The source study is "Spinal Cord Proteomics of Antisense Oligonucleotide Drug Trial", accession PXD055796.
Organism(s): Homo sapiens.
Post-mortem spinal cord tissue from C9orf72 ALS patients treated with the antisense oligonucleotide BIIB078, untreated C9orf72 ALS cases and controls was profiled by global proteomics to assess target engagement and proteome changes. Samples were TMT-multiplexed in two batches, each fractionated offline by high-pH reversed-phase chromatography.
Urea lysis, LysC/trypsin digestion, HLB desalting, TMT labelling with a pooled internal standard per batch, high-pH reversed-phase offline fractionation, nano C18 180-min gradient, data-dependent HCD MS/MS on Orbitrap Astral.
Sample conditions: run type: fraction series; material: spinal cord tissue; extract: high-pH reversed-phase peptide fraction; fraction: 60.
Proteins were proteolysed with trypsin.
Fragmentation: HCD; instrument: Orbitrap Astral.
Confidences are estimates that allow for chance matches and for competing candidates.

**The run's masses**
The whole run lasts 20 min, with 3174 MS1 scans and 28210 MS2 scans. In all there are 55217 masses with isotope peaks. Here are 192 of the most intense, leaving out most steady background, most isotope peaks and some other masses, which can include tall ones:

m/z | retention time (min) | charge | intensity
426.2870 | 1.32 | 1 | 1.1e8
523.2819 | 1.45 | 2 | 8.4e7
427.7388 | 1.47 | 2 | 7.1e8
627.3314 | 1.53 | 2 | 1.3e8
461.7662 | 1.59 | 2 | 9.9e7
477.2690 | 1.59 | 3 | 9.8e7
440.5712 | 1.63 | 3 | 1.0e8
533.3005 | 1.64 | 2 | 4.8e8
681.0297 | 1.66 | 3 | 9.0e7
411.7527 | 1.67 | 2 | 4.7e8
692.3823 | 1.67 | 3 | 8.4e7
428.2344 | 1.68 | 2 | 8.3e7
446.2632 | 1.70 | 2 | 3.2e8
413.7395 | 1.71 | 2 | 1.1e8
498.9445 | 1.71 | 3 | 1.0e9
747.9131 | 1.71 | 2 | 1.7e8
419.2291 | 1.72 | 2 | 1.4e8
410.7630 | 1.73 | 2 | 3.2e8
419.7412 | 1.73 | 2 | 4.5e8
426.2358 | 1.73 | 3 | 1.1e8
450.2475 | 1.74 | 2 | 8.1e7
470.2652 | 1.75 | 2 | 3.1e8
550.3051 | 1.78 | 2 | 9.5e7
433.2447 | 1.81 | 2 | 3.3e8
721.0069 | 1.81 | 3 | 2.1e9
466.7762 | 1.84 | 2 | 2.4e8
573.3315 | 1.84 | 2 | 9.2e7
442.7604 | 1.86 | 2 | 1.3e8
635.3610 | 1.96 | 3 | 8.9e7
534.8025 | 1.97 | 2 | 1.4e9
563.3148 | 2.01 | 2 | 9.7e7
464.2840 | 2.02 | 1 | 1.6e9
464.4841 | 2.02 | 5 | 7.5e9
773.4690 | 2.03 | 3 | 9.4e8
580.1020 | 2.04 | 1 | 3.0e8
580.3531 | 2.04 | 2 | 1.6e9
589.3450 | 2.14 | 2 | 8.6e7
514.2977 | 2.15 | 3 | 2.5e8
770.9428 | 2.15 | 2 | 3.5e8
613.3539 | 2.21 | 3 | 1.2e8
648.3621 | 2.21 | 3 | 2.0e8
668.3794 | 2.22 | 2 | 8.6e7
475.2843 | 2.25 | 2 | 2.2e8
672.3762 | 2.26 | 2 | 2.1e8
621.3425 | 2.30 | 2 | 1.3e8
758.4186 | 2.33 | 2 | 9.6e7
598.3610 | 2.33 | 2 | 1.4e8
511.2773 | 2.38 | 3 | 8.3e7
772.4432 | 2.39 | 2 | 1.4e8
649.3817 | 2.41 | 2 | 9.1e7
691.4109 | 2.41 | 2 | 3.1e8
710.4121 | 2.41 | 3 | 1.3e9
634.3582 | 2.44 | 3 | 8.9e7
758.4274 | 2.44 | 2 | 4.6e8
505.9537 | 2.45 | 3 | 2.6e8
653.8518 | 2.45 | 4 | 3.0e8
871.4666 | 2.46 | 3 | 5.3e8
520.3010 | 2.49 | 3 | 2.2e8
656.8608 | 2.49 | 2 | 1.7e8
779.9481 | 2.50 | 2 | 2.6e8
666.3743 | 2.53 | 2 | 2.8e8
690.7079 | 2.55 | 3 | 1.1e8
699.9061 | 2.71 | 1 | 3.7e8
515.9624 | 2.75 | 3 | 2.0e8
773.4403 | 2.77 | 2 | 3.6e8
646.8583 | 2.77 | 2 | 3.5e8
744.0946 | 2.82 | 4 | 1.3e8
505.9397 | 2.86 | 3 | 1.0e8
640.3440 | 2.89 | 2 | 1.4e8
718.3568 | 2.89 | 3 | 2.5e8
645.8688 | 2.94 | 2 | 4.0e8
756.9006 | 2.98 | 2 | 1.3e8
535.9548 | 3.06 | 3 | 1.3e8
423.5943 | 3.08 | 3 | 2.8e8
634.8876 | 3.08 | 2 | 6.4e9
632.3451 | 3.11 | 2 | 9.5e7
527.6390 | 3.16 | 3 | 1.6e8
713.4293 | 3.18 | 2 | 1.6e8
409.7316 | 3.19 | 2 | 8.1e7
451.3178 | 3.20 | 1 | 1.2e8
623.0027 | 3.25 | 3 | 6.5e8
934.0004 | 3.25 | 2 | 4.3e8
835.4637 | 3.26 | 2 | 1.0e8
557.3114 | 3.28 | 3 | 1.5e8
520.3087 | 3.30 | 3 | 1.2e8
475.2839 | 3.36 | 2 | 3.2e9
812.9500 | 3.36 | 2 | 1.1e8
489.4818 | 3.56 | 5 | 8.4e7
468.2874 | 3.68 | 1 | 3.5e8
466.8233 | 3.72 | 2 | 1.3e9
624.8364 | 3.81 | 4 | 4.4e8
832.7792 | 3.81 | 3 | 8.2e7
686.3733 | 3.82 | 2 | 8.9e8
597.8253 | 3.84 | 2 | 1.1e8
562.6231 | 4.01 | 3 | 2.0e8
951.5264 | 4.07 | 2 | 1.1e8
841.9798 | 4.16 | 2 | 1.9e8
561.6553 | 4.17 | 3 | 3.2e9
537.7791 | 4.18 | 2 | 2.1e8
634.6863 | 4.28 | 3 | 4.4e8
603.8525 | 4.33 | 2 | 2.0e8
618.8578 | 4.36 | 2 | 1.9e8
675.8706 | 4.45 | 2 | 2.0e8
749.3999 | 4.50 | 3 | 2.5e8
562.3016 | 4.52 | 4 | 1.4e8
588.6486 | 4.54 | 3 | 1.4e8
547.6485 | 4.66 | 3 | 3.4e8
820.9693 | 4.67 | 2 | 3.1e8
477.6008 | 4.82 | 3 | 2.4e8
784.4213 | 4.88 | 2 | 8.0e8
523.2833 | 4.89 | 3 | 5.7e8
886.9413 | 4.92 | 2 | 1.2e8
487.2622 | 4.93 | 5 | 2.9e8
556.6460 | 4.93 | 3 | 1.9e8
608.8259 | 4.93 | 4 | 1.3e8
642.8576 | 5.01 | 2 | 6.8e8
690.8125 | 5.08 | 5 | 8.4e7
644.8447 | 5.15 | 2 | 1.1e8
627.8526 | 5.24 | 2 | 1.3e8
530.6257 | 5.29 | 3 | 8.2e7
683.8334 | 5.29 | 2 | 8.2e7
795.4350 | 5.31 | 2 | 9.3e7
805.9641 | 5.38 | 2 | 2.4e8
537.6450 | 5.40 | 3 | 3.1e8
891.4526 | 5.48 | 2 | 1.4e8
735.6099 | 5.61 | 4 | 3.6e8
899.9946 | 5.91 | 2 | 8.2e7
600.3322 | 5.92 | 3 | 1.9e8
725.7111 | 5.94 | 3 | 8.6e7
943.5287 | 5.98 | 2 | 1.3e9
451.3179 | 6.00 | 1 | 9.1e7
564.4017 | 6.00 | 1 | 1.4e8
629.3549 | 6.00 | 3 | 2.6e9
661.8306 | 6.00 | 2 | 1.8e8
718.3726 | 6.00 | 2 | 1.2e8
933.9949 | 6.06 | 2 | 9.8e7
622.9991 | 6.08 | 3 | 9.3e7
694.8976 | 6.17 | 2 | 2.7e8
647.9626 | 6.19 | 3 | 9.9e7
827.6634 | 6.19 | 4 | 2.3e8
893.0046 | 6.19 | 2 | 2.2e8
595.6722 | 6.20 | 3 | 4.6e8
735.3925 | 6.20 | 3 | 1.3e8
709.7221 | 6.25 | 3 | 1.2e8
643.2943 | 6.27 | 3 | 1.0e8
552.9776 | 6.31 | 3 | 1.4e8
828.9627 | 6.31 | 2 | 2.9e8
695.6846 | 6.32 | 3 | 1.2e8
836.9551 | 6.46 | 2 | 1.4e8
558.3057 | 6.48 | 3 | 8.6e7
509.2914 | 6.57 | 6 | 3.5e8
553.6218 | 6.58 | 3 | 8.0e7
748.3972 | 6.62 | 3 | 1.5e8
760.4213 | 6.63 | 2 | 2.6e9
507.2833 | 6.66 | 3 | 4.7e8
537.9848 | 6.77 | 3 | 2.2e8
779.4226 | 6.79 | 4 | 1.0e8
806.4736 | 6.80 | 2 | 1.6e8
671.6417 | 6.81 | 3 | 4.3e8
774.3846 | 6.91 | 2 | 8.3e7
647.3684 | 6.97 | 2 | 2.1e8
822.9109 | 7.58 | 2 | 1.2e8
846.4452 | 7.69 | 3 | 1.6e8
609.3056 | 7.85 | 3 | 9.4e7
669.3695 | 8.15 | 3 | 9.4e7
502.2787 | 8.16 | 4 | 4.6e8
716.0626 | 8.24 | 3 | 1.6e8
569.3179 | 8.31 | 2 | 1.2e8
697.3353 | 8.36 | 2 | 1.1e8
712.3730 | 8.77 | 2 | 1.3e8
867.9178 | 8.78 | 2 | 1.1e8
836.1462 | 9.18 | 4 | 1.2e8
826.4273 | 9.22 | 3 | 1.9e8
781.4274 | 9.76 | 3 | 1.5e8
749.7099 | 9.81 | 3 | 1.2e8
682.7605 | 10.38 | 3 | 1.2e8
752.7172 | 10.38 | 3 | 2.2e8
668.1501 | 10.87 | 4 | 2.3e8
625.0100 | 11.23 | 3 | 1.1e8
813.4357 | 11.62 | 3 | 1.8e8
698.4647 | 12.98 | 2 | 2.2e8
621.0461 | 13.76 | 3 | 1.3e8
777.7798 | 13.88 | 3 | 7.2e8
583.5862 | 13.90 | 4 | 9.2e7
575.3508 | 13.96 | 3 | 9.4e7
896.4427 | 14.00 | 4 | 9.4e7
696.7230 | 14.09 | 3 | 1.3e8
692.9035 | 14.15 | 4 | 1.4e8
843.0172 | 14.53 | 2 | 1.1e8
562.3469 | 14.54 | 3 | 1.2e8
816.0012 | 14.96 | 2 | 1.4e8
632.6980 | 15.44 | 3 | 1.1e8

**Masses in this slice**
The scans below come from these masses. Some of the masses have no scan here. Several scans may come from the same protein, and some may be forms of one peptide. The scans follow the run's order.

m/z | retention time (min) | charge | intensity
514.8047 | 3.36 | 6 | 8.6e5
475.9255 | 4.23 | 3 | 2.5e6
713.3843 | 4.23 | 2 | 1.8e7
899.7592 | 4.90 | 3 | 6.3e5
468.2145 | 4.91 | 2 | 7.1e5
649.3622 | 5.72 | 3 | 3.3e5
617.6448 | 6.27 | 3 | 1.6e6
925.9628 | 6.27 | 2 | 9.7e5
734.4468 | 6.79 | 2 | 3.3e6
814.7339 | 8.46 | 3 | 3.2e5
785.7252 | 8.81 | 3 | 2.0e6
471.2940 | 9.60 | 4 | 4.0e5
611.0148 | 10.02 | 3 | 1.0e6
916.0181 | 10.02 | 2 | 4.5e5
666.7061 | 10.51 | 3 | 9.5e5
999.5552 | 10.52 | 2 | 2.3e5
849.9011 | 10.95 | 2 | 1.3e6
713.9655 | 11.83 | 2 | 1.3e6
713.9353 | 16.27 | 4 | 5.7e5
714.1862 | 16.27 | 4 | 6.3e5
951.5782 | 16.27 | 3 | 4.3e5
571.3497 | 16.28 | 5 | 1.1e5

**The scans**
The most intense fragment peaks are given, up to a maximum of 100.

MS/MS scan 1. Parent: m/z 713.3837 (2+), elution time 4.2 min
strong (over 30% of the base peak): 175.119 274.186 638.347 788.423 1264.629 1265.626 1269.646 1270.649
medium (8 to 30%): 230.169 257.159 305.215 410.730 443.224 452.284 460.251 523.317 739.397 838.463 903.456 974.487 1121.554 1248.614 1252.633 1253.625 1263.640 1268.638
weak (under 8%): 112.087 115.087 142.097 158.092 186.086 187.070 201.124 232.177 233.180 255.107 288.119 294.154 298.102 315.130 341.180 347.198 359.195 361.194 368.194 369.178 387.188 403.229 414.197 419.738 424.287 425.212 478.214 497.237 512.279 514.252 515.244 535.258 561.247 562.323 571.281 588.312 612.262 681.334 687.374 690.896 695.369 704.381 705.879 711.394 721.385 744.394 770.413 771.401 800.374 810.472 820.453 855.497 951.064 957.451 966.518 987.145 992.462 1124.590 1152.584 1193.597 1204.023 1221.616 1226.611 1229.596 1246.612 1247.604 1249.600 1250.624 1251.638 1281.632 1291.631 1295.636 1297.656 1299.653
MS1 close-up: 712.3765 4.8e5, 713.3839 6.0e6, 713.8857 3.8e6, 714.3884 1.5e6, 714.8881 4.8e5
Match: (+304.21)-FADTVQGEVR
Estimated probability: 99%
Source protein: Ketimine reductase mu-crystallin (CRYM, Q14894)
Explained peaks:
175.12	y1+
274.19	y2+
403.23	y3+
460.25	y4+
588.31	y5+
687.37	y6+
788.42	y7+
903.46	y8+
974.49	y9+
452.28	b1+
523.32	b2+
638.35	b3+
739.40	b4+
838.46	b5+
966.52	b6+
1152.58	b8+
1251.64	b9+
158.09	y1-NH3+
257.16	y2-NH3+
443.22	y4-NH3+
571.28	y5-NH3+
770.41	y7-H2O+
771.40	y7-NH3+
957.45	y9-NH3+
721.39	b4-H2O+
820.45	b5-H2O+
424.29	a1+
711.39	a4+
1124.59	a8+
704.38	parent-H2O++
186.09	QG internal
187.07	AD internal
201.12	TV internal
288.12	ADT internal
315.13	QGE internal
387.19	ADTV internal
414.20	VQGE internal
112.09	R-NH3 immonium
305.22	tag ion

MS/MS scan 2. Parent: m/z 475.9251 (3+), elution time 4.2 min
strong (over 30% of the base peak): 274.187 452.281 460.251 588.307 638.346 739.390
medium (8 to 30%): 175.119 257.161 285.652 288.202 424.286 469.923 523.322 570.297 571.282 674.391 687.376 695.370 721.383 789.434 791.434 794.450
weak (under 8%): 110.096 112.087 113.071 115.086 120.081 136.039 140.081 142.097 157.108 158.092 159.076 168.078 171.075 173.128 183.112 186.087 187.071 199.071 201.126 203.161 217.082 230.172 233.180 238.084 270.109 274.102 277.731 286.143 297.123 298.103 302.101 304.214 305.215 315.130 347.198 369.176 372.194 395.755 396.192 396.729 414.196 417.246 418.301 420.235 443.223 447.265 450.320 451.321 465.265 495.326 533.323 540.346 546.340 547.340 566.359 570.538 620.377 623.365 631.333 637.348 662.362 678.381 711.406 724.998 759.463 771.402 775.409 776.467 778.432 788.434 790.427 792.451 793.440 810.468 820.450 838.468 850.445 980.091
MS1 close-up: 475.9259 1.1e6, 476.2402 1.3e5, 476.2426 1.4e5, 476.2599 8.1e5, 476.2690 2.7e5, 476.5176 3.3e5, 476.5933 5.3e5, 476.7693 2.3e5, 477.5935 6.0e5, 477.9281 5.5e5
The same neutral mass as scan 1, at another charge and at about the same time. Shared peaks include that scan's b4+, b5+, y1+, y2+, y4+, y5+, y6+ and y7+.
Match: (+304.21)-FADTVQGEVR
Estimated probability: 99%
Source protein: Ketimine reductase mu-crystallin (CRYM, Q14894)
Explained peaks:
175.12	y1+
274.19	y2+
460.25	y4+
588.31	y5+
687.38	y6+
788.43	y7+
452.28	b1+
523.32	b2+
638.35	b3+
739.39	b4+
838.47	b5+
157.11	y1-H2O+
158.09	y1-NH3+
257.16	y2-NH3+
443.22	y4-NH3+
570.30	y5-H2O+
571.28	y5-NH3+
285.65	y5-H2O++
286.14	y5-NH3++
771.40	y7-NH3+
721.38	b4-H2O+
820.45	b5-H2O+
424.29	a1+
495.33	a2+
810.47	a5+
469.92	parent-H2O+++
159.08	AD-CO internal
186.09	QG internal
187.07	AD internal
199.07	DT-H2O internal
217.08	DT internal
315.13	QGE internal
414.20	VQGE internal
112.09	R-NH3 immonium
120.08	F immonium
305.22	tag ion

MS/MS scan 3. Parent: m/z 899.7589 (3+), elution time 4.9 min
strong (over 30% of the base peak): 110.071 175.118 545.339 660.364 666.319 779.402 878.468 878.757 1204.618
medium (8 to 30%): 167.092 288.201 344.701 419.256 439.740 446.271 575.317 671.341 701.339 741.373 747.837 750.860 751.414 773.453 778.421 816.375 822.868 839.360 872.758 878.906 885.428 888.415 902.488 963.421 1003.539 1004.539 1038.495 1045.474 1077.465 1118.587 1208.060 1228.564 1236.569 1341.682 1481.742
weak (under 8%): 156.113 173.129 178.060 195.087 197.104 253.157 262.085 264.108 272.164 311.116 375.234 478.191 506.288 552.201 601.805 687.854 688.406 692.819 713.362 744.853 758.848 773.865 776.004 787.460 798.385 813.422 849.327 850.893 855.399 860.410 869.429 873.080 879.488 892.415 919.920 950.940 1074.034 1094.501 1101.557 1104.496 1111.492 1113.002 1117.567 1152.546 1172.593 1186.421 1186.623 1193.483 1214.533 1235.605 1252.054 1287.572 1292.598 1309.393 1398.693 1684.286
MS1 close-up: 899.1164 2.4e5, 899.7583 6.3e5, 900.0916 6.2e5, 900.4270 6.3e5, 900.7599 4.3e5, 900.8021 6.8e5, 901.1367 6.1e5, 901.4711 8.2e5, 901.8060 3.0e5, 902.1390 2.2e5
Match: (+304.21)-NSC(+57.02)IVC(+57.02)NM(+15.99)GHSNTEIDVASLR
Estimated probability: 99%
Source protein: Adenosylhomocysteinase 3 (AHCYL2, Q96HN2)
Explained peaks:
175.12	y1+
288.20	y2+
375.23	y3+
446.27	y4+
545.34	y5+
660.36	y6+
773.45	y7+
902.49	y8+
1003.54	y9+
1204.62	y11+
1341.68	y12+
671.34	y12++
1398.69	y13+
419.26	b1+
506.29	b2+
666.32	b3+
779.40	b4+
878.47	b5+
1038.50	b6+
1152.55	b7+
950.94	y17-H2O++
1292.60	b9-CH4SO+
839.36	b12-NH3++
167.09	GH-CO internal
195.09	GH internal
262.09	NM(+15.99) internal
110.07	H immonium

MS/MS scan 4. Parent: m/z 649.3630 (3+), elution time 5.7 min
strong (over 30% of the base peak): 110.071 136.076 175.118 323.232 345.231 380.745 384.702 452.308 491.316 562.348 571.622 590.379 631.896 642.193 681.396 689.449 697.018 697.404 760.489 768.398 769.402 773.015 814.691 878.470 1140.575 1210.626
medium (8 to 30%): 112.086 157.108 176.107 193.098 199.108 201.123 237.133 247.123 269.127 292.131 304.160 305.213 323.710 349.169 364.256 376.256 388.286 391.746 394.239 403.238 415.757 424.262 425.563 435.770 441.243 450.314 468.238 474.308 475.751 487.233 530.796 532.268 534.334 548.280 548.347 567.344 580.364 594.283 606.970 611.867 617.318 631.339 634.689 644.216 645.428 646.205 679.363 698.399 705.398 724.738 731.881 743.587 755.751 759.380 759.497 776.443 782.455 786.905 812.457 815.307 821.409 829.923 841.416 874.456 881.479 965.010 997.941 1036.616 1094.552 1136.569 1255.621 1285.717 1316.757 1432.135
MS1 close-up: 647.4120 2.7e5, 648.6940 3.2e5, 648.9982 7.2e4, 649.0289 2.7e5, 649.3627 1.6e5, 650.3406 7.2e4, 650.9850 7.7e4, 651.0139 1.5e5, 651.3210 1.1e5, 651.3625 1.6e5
Match: (+304.21)-SVVVASSEIHVEVER selected as M+2
Estimated probability: 99%
Source protein: C-Maf-inducing protein (CMIP, Q8IY22)
Explained peaks:
175.12	y1+
304.16	y2+
532.27	y4+
631.34	y5+
768.40	y6+
384.70	y6++
881.48	y7+
441.24	y7++
1255.62	y11+
491.32	b2+
590.38	b3+
689.45	b4+
760.49	b5+
157.11	y1-H2O+
110.07	H immonium
112.09	R-NH3 immonium
305.21	tag ion
769.40	y6+ isotope

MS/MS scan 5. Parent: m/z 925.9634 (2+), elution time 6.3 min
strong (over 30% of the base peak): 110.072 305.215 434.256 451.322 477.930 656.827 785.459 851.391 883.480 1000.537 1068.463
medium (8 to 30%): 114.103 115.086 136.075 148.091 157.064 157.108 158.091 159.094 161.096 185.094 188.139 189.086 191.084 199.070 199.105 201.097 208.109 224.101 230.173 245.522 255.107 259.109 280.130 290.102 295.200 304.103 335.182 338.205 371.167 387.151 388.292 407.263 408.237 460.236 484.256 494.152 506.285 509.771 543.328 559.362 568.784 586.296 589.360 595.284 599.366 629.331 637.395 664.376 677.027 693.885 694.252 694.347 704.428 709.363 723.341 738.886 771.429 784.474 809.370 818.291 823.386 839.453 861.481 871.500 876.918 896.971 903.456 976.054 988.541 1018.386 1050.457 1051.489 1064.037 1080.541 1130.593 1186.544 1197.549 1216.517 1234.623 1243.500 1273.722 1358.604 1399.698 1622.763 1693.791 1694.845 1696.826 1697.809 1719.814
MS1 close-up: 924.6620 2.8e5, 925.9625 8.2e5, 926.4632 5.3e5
Match: (+304.21)-EC(+57.02)QEESFWK(+304.21)
Estimated probability: 99%
Source protein: OCIA domain-containing protein 2 (OCIAD2, Q56VL3)
Explained peaks:
451.32	y1+
637.40	y2+
784.47	y3+
871.50	y4+
1000.54	y5+
629.33	y7++
434.26	b1+
851.39	b4+
1050.46	b6-NH3+
694.35	a3+
159.09	W immonium
305.22	tag ion

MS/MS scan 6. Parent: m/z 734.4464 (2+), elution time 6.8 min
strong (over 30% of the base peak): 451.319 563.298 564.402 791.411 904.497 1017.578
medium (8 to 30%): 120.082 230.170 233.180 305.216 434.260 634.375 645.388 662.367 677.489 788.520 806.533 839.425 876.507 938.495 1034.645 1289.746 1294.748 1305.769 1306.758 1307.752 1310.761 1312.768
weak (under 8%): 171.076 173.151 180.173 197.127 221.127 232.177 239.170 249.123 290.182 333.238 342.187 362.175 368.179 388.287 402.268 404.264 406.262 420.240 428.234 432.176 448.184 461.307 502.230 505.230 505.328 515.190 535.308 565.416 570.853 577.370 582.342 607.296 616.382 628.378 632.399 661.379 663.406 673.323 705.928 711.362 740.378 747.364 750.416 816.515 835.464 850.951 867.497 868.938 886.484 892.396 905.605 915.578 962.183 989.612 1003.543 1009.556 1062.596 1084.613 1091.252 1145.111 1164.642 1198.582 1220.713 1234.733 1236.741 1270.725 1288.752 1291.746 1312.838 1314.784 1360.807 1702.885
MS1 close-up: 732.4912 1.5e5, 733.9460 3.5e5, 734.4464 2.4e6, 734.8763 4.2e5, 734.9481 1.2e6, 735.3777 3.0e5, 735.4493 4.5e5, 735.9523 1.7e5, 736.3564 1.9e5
Match: (+304.21)-EEVEILK(+304.21)
Estimated probability: 90%
Source protein: TSC22 domain family protein 3 (TSC22D3, Q99576)
Explained peaks:
451.32	y1+
564.40	y2+
677.49	y3+
806.53	y4+
905.61	y5+
1034.65	y6+
434.26	b1+
563.30	b2+
662.37	b3+
791.41	b4+
904.50	b5+
1017.58	b6+
788.52	y4-H2O+
886.48	b5-H2O+
406.26	a1+
535.31	a2+
634.38	a3+
876.51	a5+
305.22	tag ion

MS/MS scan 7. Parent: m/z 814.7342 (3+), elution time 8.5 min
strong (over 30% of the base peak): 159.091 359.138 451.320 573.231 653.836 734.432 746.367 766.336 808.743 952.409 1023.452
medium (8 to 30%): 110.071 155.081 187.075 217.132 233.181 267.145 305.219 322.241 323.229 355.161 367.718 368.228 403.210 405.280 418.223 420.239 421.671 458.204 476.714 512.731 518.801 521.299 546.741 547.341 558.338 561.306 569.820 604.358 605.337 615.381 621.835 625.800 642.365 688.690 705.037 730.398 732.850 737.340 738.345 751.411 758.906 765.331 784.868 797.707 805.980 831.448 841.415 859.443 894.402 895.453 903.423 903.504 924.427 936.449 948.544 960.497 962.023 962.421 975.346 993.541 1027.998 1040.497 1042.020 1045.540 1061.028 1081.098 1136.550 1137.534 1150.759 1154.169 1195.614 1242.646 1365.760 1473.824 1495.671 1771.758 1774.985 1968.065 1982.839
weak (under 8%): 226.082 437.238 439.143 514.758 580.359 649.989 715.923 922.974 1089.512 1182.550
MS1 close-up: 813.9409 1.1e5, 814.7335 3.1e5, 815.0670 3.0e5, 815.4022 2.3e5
Match: (+304.21)-DC(+57.02)GEWAIPGGM(+15.99)VDPGEK(+304.21)
Estimated probability: 98%
Source protein: ADP-ribose pyrophosphatase, mitochondrial (NUDT9, Q9BW91)
Explained peaks:
451.32	y1+
580.36	y2+
734.43	y4+
367.72	y4++
948.54	y6+
653.84	y10++
420.24	b1+
766.34	b4+
952.41	b5+
1023.45	b6+
1136.55	b7+
831.45	y5-H2O+
621.84	y10-CH4SO++
922.97	y15-H2O++
738.35	a4+
808.74	parent-H2O+++
359.14	PGGM(+15.99) internal
458.20	PGGM(+15.99)V internal
573.23	PGGM(+15.99)VD internal
159.09	W immonium

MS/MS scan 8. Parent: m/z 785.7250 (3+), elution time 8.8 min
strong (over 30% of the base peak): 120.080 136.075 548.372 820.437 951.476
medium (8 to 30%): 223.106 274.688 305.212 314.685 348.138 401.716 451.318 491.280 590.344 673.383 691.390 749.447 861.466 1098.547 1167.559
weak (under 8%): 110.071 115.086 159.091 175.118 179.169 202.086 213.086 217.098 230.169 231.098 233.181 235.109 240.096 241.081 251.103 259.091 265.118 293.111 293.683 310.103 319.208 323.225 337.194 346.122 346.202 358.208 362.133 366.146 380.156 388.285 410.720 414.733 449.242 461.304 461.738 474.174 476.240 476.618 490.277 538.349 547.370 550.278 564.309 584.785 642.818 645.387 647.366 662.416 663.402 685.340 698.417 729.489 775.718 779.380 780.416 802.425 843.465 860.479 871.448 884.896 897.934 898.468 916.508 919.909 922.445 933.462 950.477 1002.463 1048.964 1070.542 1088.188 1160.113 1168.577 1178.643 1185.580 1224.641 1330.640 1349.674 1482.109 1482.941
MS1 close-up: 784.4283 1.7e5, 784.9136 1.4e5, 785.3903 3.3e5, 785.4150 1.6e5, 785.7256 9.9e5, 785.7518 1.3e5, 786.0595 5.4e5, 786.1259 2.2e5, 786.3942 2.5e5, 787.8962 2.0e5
Match: (+304.21)-GEVTEMFSYEESNPK(+304.21)
Estimated probability: 99%
Source protein: Signal peptide peptidase (HM13, Q8TCT9)
Explained peaks:
451.32	y1+
548.37	y2+
274.69	y2++
662.42	y3+
749.45	y4+
491.28	b2+
590.34	b3+
691.39	b4+
820.44	b5+
951.48	b6+
1098.55	b7+
1185.58	b8+
645.39	y3-NH3+
860.48	y5-H2O+
861.47	y5-NH3+
673.38	b4-H2O+
802.43	b5-H2O+
933.46	b6-H2O+
1167.56	b8-H2O+
1330.64	b9-H2O+
663.40	a4+
1070.54	a7+
213.09	TE-H2O internal
217.10	FS-H2O internal
223.11	SY-CO internal
231.10	TE internal
235.11	FS internal
241.08	EE-H2O internal
251.10	SY internal
259.09	EE internal
265.12	YE-CO internal
293.11	YE internal
346.12	EES internal
348.14	MFS-H2O internal
366.15	MFS internal
120.08	F immonium
136.08	Y immonium
305.21	tag ion

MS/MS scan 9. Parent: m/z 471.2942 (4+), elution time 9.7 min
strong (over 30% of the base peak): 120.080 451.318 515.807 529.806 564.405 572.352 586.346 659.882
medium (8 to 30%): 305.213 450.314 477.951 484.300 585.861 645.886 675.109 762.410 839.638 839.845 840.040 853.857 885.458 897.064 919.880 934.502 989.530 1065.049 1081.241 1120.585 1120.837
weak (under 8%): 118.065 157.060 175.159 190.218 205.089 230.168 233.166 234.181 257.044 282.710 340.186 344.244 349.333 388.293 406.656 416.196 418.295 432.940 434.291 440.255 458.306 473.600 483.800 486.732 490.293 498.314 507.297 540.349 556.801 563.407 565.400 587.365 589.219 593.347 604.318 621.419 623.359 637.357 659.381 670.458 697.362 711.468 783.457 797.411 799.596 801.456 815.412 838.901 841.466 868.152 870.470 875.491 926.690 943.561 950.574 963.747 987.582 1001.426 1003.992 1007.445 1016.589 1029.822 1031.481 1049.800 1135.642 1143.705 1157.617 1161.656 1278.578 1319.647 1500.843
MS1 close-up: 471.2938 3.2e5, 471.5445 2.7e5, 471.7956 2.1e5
Match: (+304.21)-ILRPGGC(+57.02)LFLK(+304.21)
Estimated probability: 98%
Source protein: Anamorsin (CIAPIN1, Q6FI81)
Explained peaks:
451.32	y1+
564.41	y2+
711.47	y3+
418.30	b1+
344.24	b3++
529.81	b7++
586.35	b8++
659.88	b9++
434.29	y1-NH3+
670.46	b3-NH3+
120.08	F immonium
305.21	tag ion

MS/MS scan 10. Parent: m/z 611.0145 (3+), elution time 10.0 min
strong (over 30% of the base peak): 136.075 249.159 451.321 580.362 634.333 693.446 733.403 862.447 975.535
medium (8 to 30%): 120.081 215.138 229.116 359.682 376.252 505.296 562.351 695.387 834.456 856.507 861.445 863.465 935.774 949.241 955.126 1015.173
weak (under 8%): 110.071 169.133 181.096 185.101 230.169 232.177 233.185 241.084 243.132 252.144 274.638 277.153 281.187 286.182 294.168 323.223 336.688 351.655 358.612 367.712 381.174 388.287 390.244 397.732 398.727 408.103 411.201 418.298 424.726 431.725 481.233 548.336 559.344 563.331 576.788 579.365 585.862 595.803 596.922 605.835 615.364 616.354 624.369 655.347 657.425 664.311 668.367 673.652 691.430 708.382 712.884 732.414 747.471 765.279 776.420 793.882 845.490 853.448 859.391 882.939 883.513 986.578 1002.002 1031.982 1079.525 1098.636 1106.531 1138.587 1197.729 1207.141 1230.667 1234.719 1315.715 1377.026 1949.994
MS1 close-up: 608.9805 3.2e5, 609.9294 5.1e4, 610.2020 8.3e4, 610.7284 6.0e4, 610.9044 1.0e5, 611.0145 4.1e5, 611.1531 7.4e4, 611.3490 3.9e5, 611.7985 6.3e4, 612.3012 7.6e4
Match: (+304.21)-AEEVELYLEK(+304.21)
Estimated probability: 99%
Source protein: Transmembrane protein 87A (TMEM87A, Q8NBN3)
Explained peaks:
451.32	y1+
580.36	y2+
693.45	y3+
856.51	y4+
1098.64	y6+
376.25	b1+
505.30	b2+
634.33	b3+
733.40	b4+
862.45	b5+
975.54	b6+
1138.59	b7+
562.35	y2-H2O+
563.33	y2-NH3+
834.46	a5+
215.14	EL-CO internal
229.12	EV internal
243.13	EL internal
249.16	LY-CO internal
277.15	LY internal
136.08	Y immonium

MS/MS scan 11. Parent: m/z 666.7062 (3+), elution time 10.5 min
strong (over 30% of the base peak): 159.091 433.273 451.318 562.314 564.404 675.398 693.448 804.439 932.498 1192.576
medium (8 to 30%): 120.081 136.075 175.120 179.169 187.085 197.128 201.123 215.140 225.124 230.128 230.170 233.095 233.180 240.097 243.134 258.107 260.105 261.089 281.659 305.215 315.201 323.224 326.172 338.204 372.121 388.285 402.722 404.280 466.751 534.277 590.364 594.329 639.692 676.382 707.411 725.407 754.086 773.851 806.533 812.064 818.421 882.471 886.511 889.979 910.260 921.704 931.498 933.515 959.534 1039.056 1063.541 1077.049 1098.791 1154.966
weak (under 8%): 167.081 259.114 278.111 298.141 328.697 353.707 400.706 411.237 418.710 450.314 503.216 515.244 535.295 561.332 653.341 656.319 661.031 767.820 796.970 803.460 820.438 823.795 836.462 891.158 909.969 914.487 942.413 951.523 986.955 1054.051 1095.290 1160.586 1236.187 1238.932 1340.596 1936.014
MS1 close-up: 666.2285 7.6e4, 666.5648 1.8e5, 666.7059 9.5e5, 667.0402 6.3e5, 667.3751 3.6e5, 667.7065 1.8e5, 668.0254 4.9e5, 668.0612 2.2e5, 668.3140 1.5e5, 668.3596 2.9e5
Match: (+304.21)-QELEQMEIELK(+304.21)
Estimated probability: 99%
Source protein: Girdin (CCDC88A, Q3V6T2)
Explained peaks:
451.32	y1+
564.40	y2+
693.45	y3+
806.53	y4+
433.27	b1+
562.31	b2+
675.40	b3+
804.44	b4+
932.50	b5+
1063.54	b6+
1192.58	b7+
914.49	b5-H2O+
661.03	parent-NH3+++
215.14	EL-CO internal
225.12	EL-H2O internal
233.10	ME-CO internal
240.10	EQ-H2O internal
243.13	EL internal
258.11	EQ internal
260.11	QM internal
261.09	ME internal
503.22	MEIE internal
305.22	tag ion

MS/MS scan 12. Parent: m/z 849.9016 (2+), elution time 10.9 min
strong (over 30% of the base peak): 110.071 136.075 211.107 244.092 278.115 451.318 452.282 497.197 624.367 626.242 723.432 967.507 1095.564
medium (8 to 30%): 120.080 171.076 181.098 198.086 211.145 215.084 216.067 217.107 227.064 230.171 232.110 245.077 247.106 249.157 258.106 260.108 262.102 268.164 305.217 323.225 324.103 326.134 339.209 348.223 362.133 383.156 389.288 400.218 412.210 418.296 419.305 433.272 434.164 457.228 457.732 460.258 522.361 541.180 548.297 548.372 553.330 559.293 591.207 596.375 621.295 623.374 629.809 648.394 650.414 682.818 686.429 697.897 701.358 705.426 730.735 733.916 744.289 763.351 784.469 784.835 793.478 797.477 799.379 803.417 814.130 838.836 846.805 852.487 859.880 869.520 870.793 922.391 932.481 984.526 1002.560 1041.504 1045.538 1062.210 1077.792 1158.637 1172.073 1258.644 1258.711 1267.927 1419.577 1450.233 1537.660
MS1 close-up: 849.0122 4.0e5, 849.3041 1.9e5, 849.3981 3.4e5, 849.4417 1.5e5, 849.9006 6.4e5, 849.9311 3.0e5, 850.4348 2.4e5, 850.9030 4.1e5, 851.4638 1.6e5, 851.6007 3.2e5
Match: (+304.21)-FTAVEDQYYC(+57.02)V
Estimated probability: 99%
Source protein: Four and a half LIM domains protein 1 (FHL1, Q13642)
Explained peaks:
278.12	y2+
452.28	b1+
553.33	b2+
624.37	b3+
723.43	b4+
852.49	b5+
967.51	b6+
1095.56	b7+
260.11	y2-H2O+
705.43	b4-H2O+
596.38	a3+
120.08	F immonium
136.08	Y immonium

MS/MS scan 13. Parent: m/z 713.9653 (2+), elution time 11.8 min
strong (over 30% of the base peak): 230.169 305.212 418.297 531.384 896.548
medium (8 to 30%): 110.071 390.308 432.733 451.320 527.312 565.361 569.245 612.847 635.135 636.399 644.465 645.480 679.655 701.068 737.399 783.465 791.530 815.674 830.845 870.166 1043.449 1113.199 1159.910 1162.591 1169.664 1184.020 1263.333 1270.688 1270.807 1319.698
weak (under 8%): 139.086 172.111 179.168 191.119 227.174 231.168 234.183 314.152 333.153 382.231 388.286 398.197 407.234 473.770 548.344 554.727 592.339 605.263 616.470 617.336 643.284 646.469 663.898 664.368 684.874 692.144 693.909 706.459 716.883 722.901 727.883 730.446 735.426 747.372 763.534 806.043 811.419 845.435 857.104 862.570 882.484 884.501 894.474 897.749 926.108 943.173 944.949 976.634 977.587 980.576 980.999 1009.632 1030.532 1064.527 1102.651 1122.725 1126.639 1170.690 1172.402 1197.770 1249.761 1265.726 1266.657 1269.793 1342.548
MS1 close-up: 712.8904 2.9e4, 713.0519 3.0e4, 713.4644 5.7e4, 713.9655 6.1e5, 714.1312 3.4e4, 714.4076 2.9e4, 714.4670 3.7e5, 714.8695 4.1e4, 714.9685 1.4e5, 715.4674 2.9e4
Match: (+304.21)-LLIFANK(+304.21)
Estimated probability: 35%
Runners-up: (+304.21)-LLLFANK(+304.21), probability 30%; (+304.21)-ILIFANK(+304.21), probability 30%
Source protein: ADP-ribosylation factor-like protein 2 (ARL2, P36404) (or a close relative)
Explained peaks, assuming the first:
451.32	y1+
565.36	y2+
636.40	y3+
783.47	y4+
896.55	y5+
1009.63	y6+
418.30	b1+
531.38	b2+
644.47	b3+
791.53	b4+
862.57	b5+
616.47	a3+
763.53	a4+
333.15	FAN internal
305.21	tag ion

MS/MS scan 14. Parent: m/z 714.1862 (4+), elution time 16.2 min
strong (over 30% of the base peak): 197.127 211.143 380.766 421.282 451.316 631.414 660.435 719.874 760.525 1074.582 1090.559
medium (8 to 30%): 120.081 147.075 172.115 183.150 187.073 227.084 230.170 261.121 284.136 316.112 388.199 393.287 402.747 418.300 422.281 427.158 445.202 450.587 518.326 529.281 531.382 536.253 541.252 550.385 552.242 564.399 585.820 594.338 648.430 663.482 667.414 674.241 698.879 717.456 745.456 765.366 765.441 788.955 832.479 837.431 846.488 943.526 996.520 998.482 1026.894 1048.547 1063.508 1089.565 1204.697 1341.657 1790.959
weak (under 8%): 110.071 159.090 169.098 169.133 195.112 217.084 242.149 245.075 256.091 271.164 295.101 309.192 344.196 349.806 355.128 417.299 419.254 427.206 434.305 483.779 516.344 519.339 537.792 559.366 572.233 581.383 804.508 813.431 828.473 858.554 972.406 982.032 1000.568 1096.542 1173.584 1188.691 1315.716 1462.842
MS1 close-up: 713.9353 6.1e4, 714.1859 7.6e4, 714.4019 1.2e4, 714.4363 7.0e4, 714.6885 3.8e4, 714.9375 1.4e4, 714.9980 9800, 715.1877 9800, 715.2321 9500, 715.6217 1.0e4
Match: (+304.21)-NVLNSQNLQPPIIPLFPVIK(+304.21) selected as M+1
Estimated probability: 99%
Source protein: Rap guanine nucleotide exchange factor 2 (RAPGEF2, Q9Y4G8)
Explained peaks:
451.32	y1+
564.40	y2+
663.48	y3+
760.53	y4+
380.77	y4++
559.37	y7++
419.25	b1+
518.33	b2+
631.41	b3+
745.46	b4+
832.48	b5+
1074.58	b7+
1315.72	b9+
943.53	b6-NH3+
717.46	a4+
344.20	FPV internal
421.28	PPII internal
667.41	PLFPVI internal
120.08	F immonium

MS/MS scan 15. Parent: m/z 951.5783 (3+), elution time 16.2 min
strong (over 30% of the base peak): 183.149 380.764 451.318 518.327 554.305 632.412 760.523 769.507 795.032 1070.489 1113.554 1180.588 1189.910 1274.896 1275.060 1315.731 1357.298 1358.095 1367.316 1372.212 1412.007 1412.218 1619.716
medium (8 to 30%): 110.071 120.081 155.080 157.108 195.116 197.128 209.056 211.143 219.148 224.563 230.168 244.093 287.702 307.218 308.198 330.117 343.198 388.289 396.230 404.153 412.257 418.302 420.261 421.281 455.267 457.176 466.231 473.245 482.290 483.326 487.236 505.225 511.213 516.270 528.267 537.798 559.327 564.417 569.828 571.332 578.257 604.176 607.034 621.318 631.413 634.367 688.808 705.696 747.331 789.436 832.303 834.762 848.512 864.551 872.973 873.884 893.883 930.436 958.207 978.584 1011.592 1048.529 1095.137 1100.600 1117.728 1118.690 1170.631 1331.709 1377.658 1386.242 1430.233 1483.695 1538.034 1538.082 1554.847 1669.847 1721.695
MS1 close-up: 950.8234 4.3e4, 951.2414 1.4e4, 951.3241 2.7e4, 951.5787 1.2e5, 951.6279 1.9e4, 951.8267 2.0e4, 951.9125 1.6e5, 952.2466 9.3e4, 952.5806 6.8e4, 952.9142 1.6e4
Match: (+304.21)-NVLNSQNLQPPIIPLFPVIK(+304.21)
Estimated probability: 90%
Source protein: Rap guanine nucleotide exchange factor 2 (RAPGEF2, Q9Y4G8)
Explained peaks:
451.32	y1+
760.52	y4+
380.76	y4++
1117.73	y7+
1538.03	y11+
769.51	y11++
518.33	b2+
631.41	b3+
1315.73	b9+
1170.63	b8-NH3+
120.08	F immonium

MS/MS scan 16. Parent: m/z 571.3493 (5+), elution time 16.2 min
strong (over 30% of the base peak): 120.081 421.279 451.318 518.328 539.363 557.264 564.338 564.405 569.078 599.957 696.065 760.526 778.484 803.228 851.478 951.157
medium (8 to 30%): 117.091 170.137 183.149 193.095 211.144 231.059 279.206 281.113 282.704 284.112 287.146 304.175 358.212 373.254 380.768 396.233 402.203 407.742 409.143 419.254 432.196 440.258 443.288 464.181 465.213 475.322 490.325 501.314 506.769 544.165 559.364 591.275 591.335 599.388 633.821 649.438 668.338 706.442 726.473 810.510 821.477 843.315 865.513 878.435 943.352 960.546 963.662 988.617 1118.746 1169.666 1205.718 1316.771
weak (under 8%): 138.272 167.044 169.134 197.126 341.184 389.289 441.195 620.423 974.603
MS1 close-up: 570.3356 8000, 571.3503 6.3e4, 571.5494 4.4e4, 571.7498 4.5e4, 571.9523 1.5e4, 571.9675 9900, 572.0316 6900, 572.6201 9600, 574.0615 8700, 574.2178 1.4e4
Same neutral mass as scan 15, in a different charge state and at about the same time. Shared peaks include scan 15's b2+, y1+, y4+ and y4++.
Match: (+304.21)-NVLNSQNLQPPIIPLFPVIK(+304.21)
Estimated probability: 90%
Source protein: Rap guanine nucleotide exchange factor 2 (RAPGEF2, Q9Y4G8)
Explained peaks:
451.32	y1+
564.41	y2+
282.70	y2++
760.53	y4+
380.77	y4++
559.36	y7++
419.25	b1+
518.33	b2+
960.55	b6+
1169.67	b8-H2O+
490.33	a2+
358.21	PLF internal
421.28	PPII internal
120.08	F immonium

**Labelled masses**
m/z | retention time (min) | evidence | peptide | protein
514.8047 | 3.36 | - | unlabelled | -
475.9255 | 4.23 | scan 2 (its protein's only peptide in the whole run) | (+304.21)-FADTVQGEVR | CRYM (rests on one peptide)
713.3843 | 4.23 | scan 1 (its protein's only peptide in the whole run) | (+304.21)-FADTVQGEVR | CRYM (rests on one peptide)
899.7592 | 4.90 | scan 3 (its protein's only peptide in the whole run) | (+304.21)-NSC(+57.02)IVC(+57.02)NM(+15.99)GHSNTEIDVASLR | AHCYL2 (rests on one peptide)
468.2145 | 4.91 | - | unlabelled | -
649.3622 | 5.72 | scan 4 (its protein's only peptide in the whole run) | (+304.21)-SVVVASSEIHVEVER selected as M+2 | CMIP (rests on one peptide)
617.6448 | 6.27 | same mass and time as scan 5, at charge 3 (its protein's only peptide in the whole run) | (+304.21)-EC(+57.02)QEESFWK(+304.21) | OCIAD2 (rests on one peptide)
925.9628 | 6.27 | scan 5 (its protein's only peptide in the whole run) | (+304.21)-EC(+57.02)QEESFWK(+304.21) | OCIAD2 (rests on one peptide)
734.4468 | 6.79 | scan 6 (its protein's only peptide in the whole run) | (+304.21)-EEVEILK(+304.21) | TSC22D3 (rests on one peptide)
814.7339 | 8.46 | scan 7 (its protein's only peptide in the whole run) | (+304.21)-DC(+57.02)GEWAIPGGM(+15.99)VDPGEK(+304.21) | NUDT9 (rests on one peptide)
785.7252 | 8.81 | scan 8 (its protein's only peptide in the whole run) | (+304.21)-GEVTEMFSYEESNPK(+304.21) | HM13 (rests on one peptide)
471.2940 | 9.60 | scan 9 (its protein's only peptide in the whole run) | (+304.21)-ILRPGGC(+57.02)LFLK(+304.21) | CIAPIN1 (rests on one peptide)
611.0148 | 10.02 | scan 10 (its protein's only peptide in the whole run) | (+304.21)-AEEVELYLEK(+304.21) | TMEM87A (rests on one peptide)
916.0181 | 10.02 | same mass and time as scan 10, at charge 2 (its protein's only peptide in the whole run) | (+304.21)-AEEVELYLEK(+304.21) | TMEM87A (rests on one peptide)
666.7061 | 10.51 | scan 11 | (+304.21)-QELEQMEIELK(+304.21) | CCDC88A
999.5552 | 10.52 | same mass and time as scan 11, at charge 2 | (+304.21)-QELEQMEIELK(+304.21) | CCDC88A
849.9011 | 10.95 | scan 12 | (+304.21)-FTAVEDQYYC(+57.02)V | FHL1
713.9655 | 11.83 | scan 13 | (+304.21)-LLIFANK(+304.21) (I or L uncertain) | ARL2 (or a close relative)
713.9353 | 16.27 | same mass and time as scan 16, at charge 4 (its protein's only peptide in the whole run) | (+304.21)-NVLNSQNLQPPIIPLFPVIK(+304.21) | RAPGEF2 (rests on one peptide)
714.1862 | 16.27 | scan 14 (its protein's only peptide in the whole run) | (+304.21)-NVLNSQNLQPPIIPLFPVIK(+304.21) selected as M+1 | RAPGEF2 (rests on one peptide)
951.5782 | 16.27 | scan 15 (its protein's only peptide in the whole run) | (+304.21)-NVLNSQNLQPPIIPLFPVIK(+304.21) | RAPGEF2 (rests on one peptide)
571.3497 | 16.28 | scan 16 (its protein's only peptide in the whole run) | (+304.21)-NVLNSQNLQPPIIPLFPVIK(+304.21) | RAPGEF2 (rests on one peptide)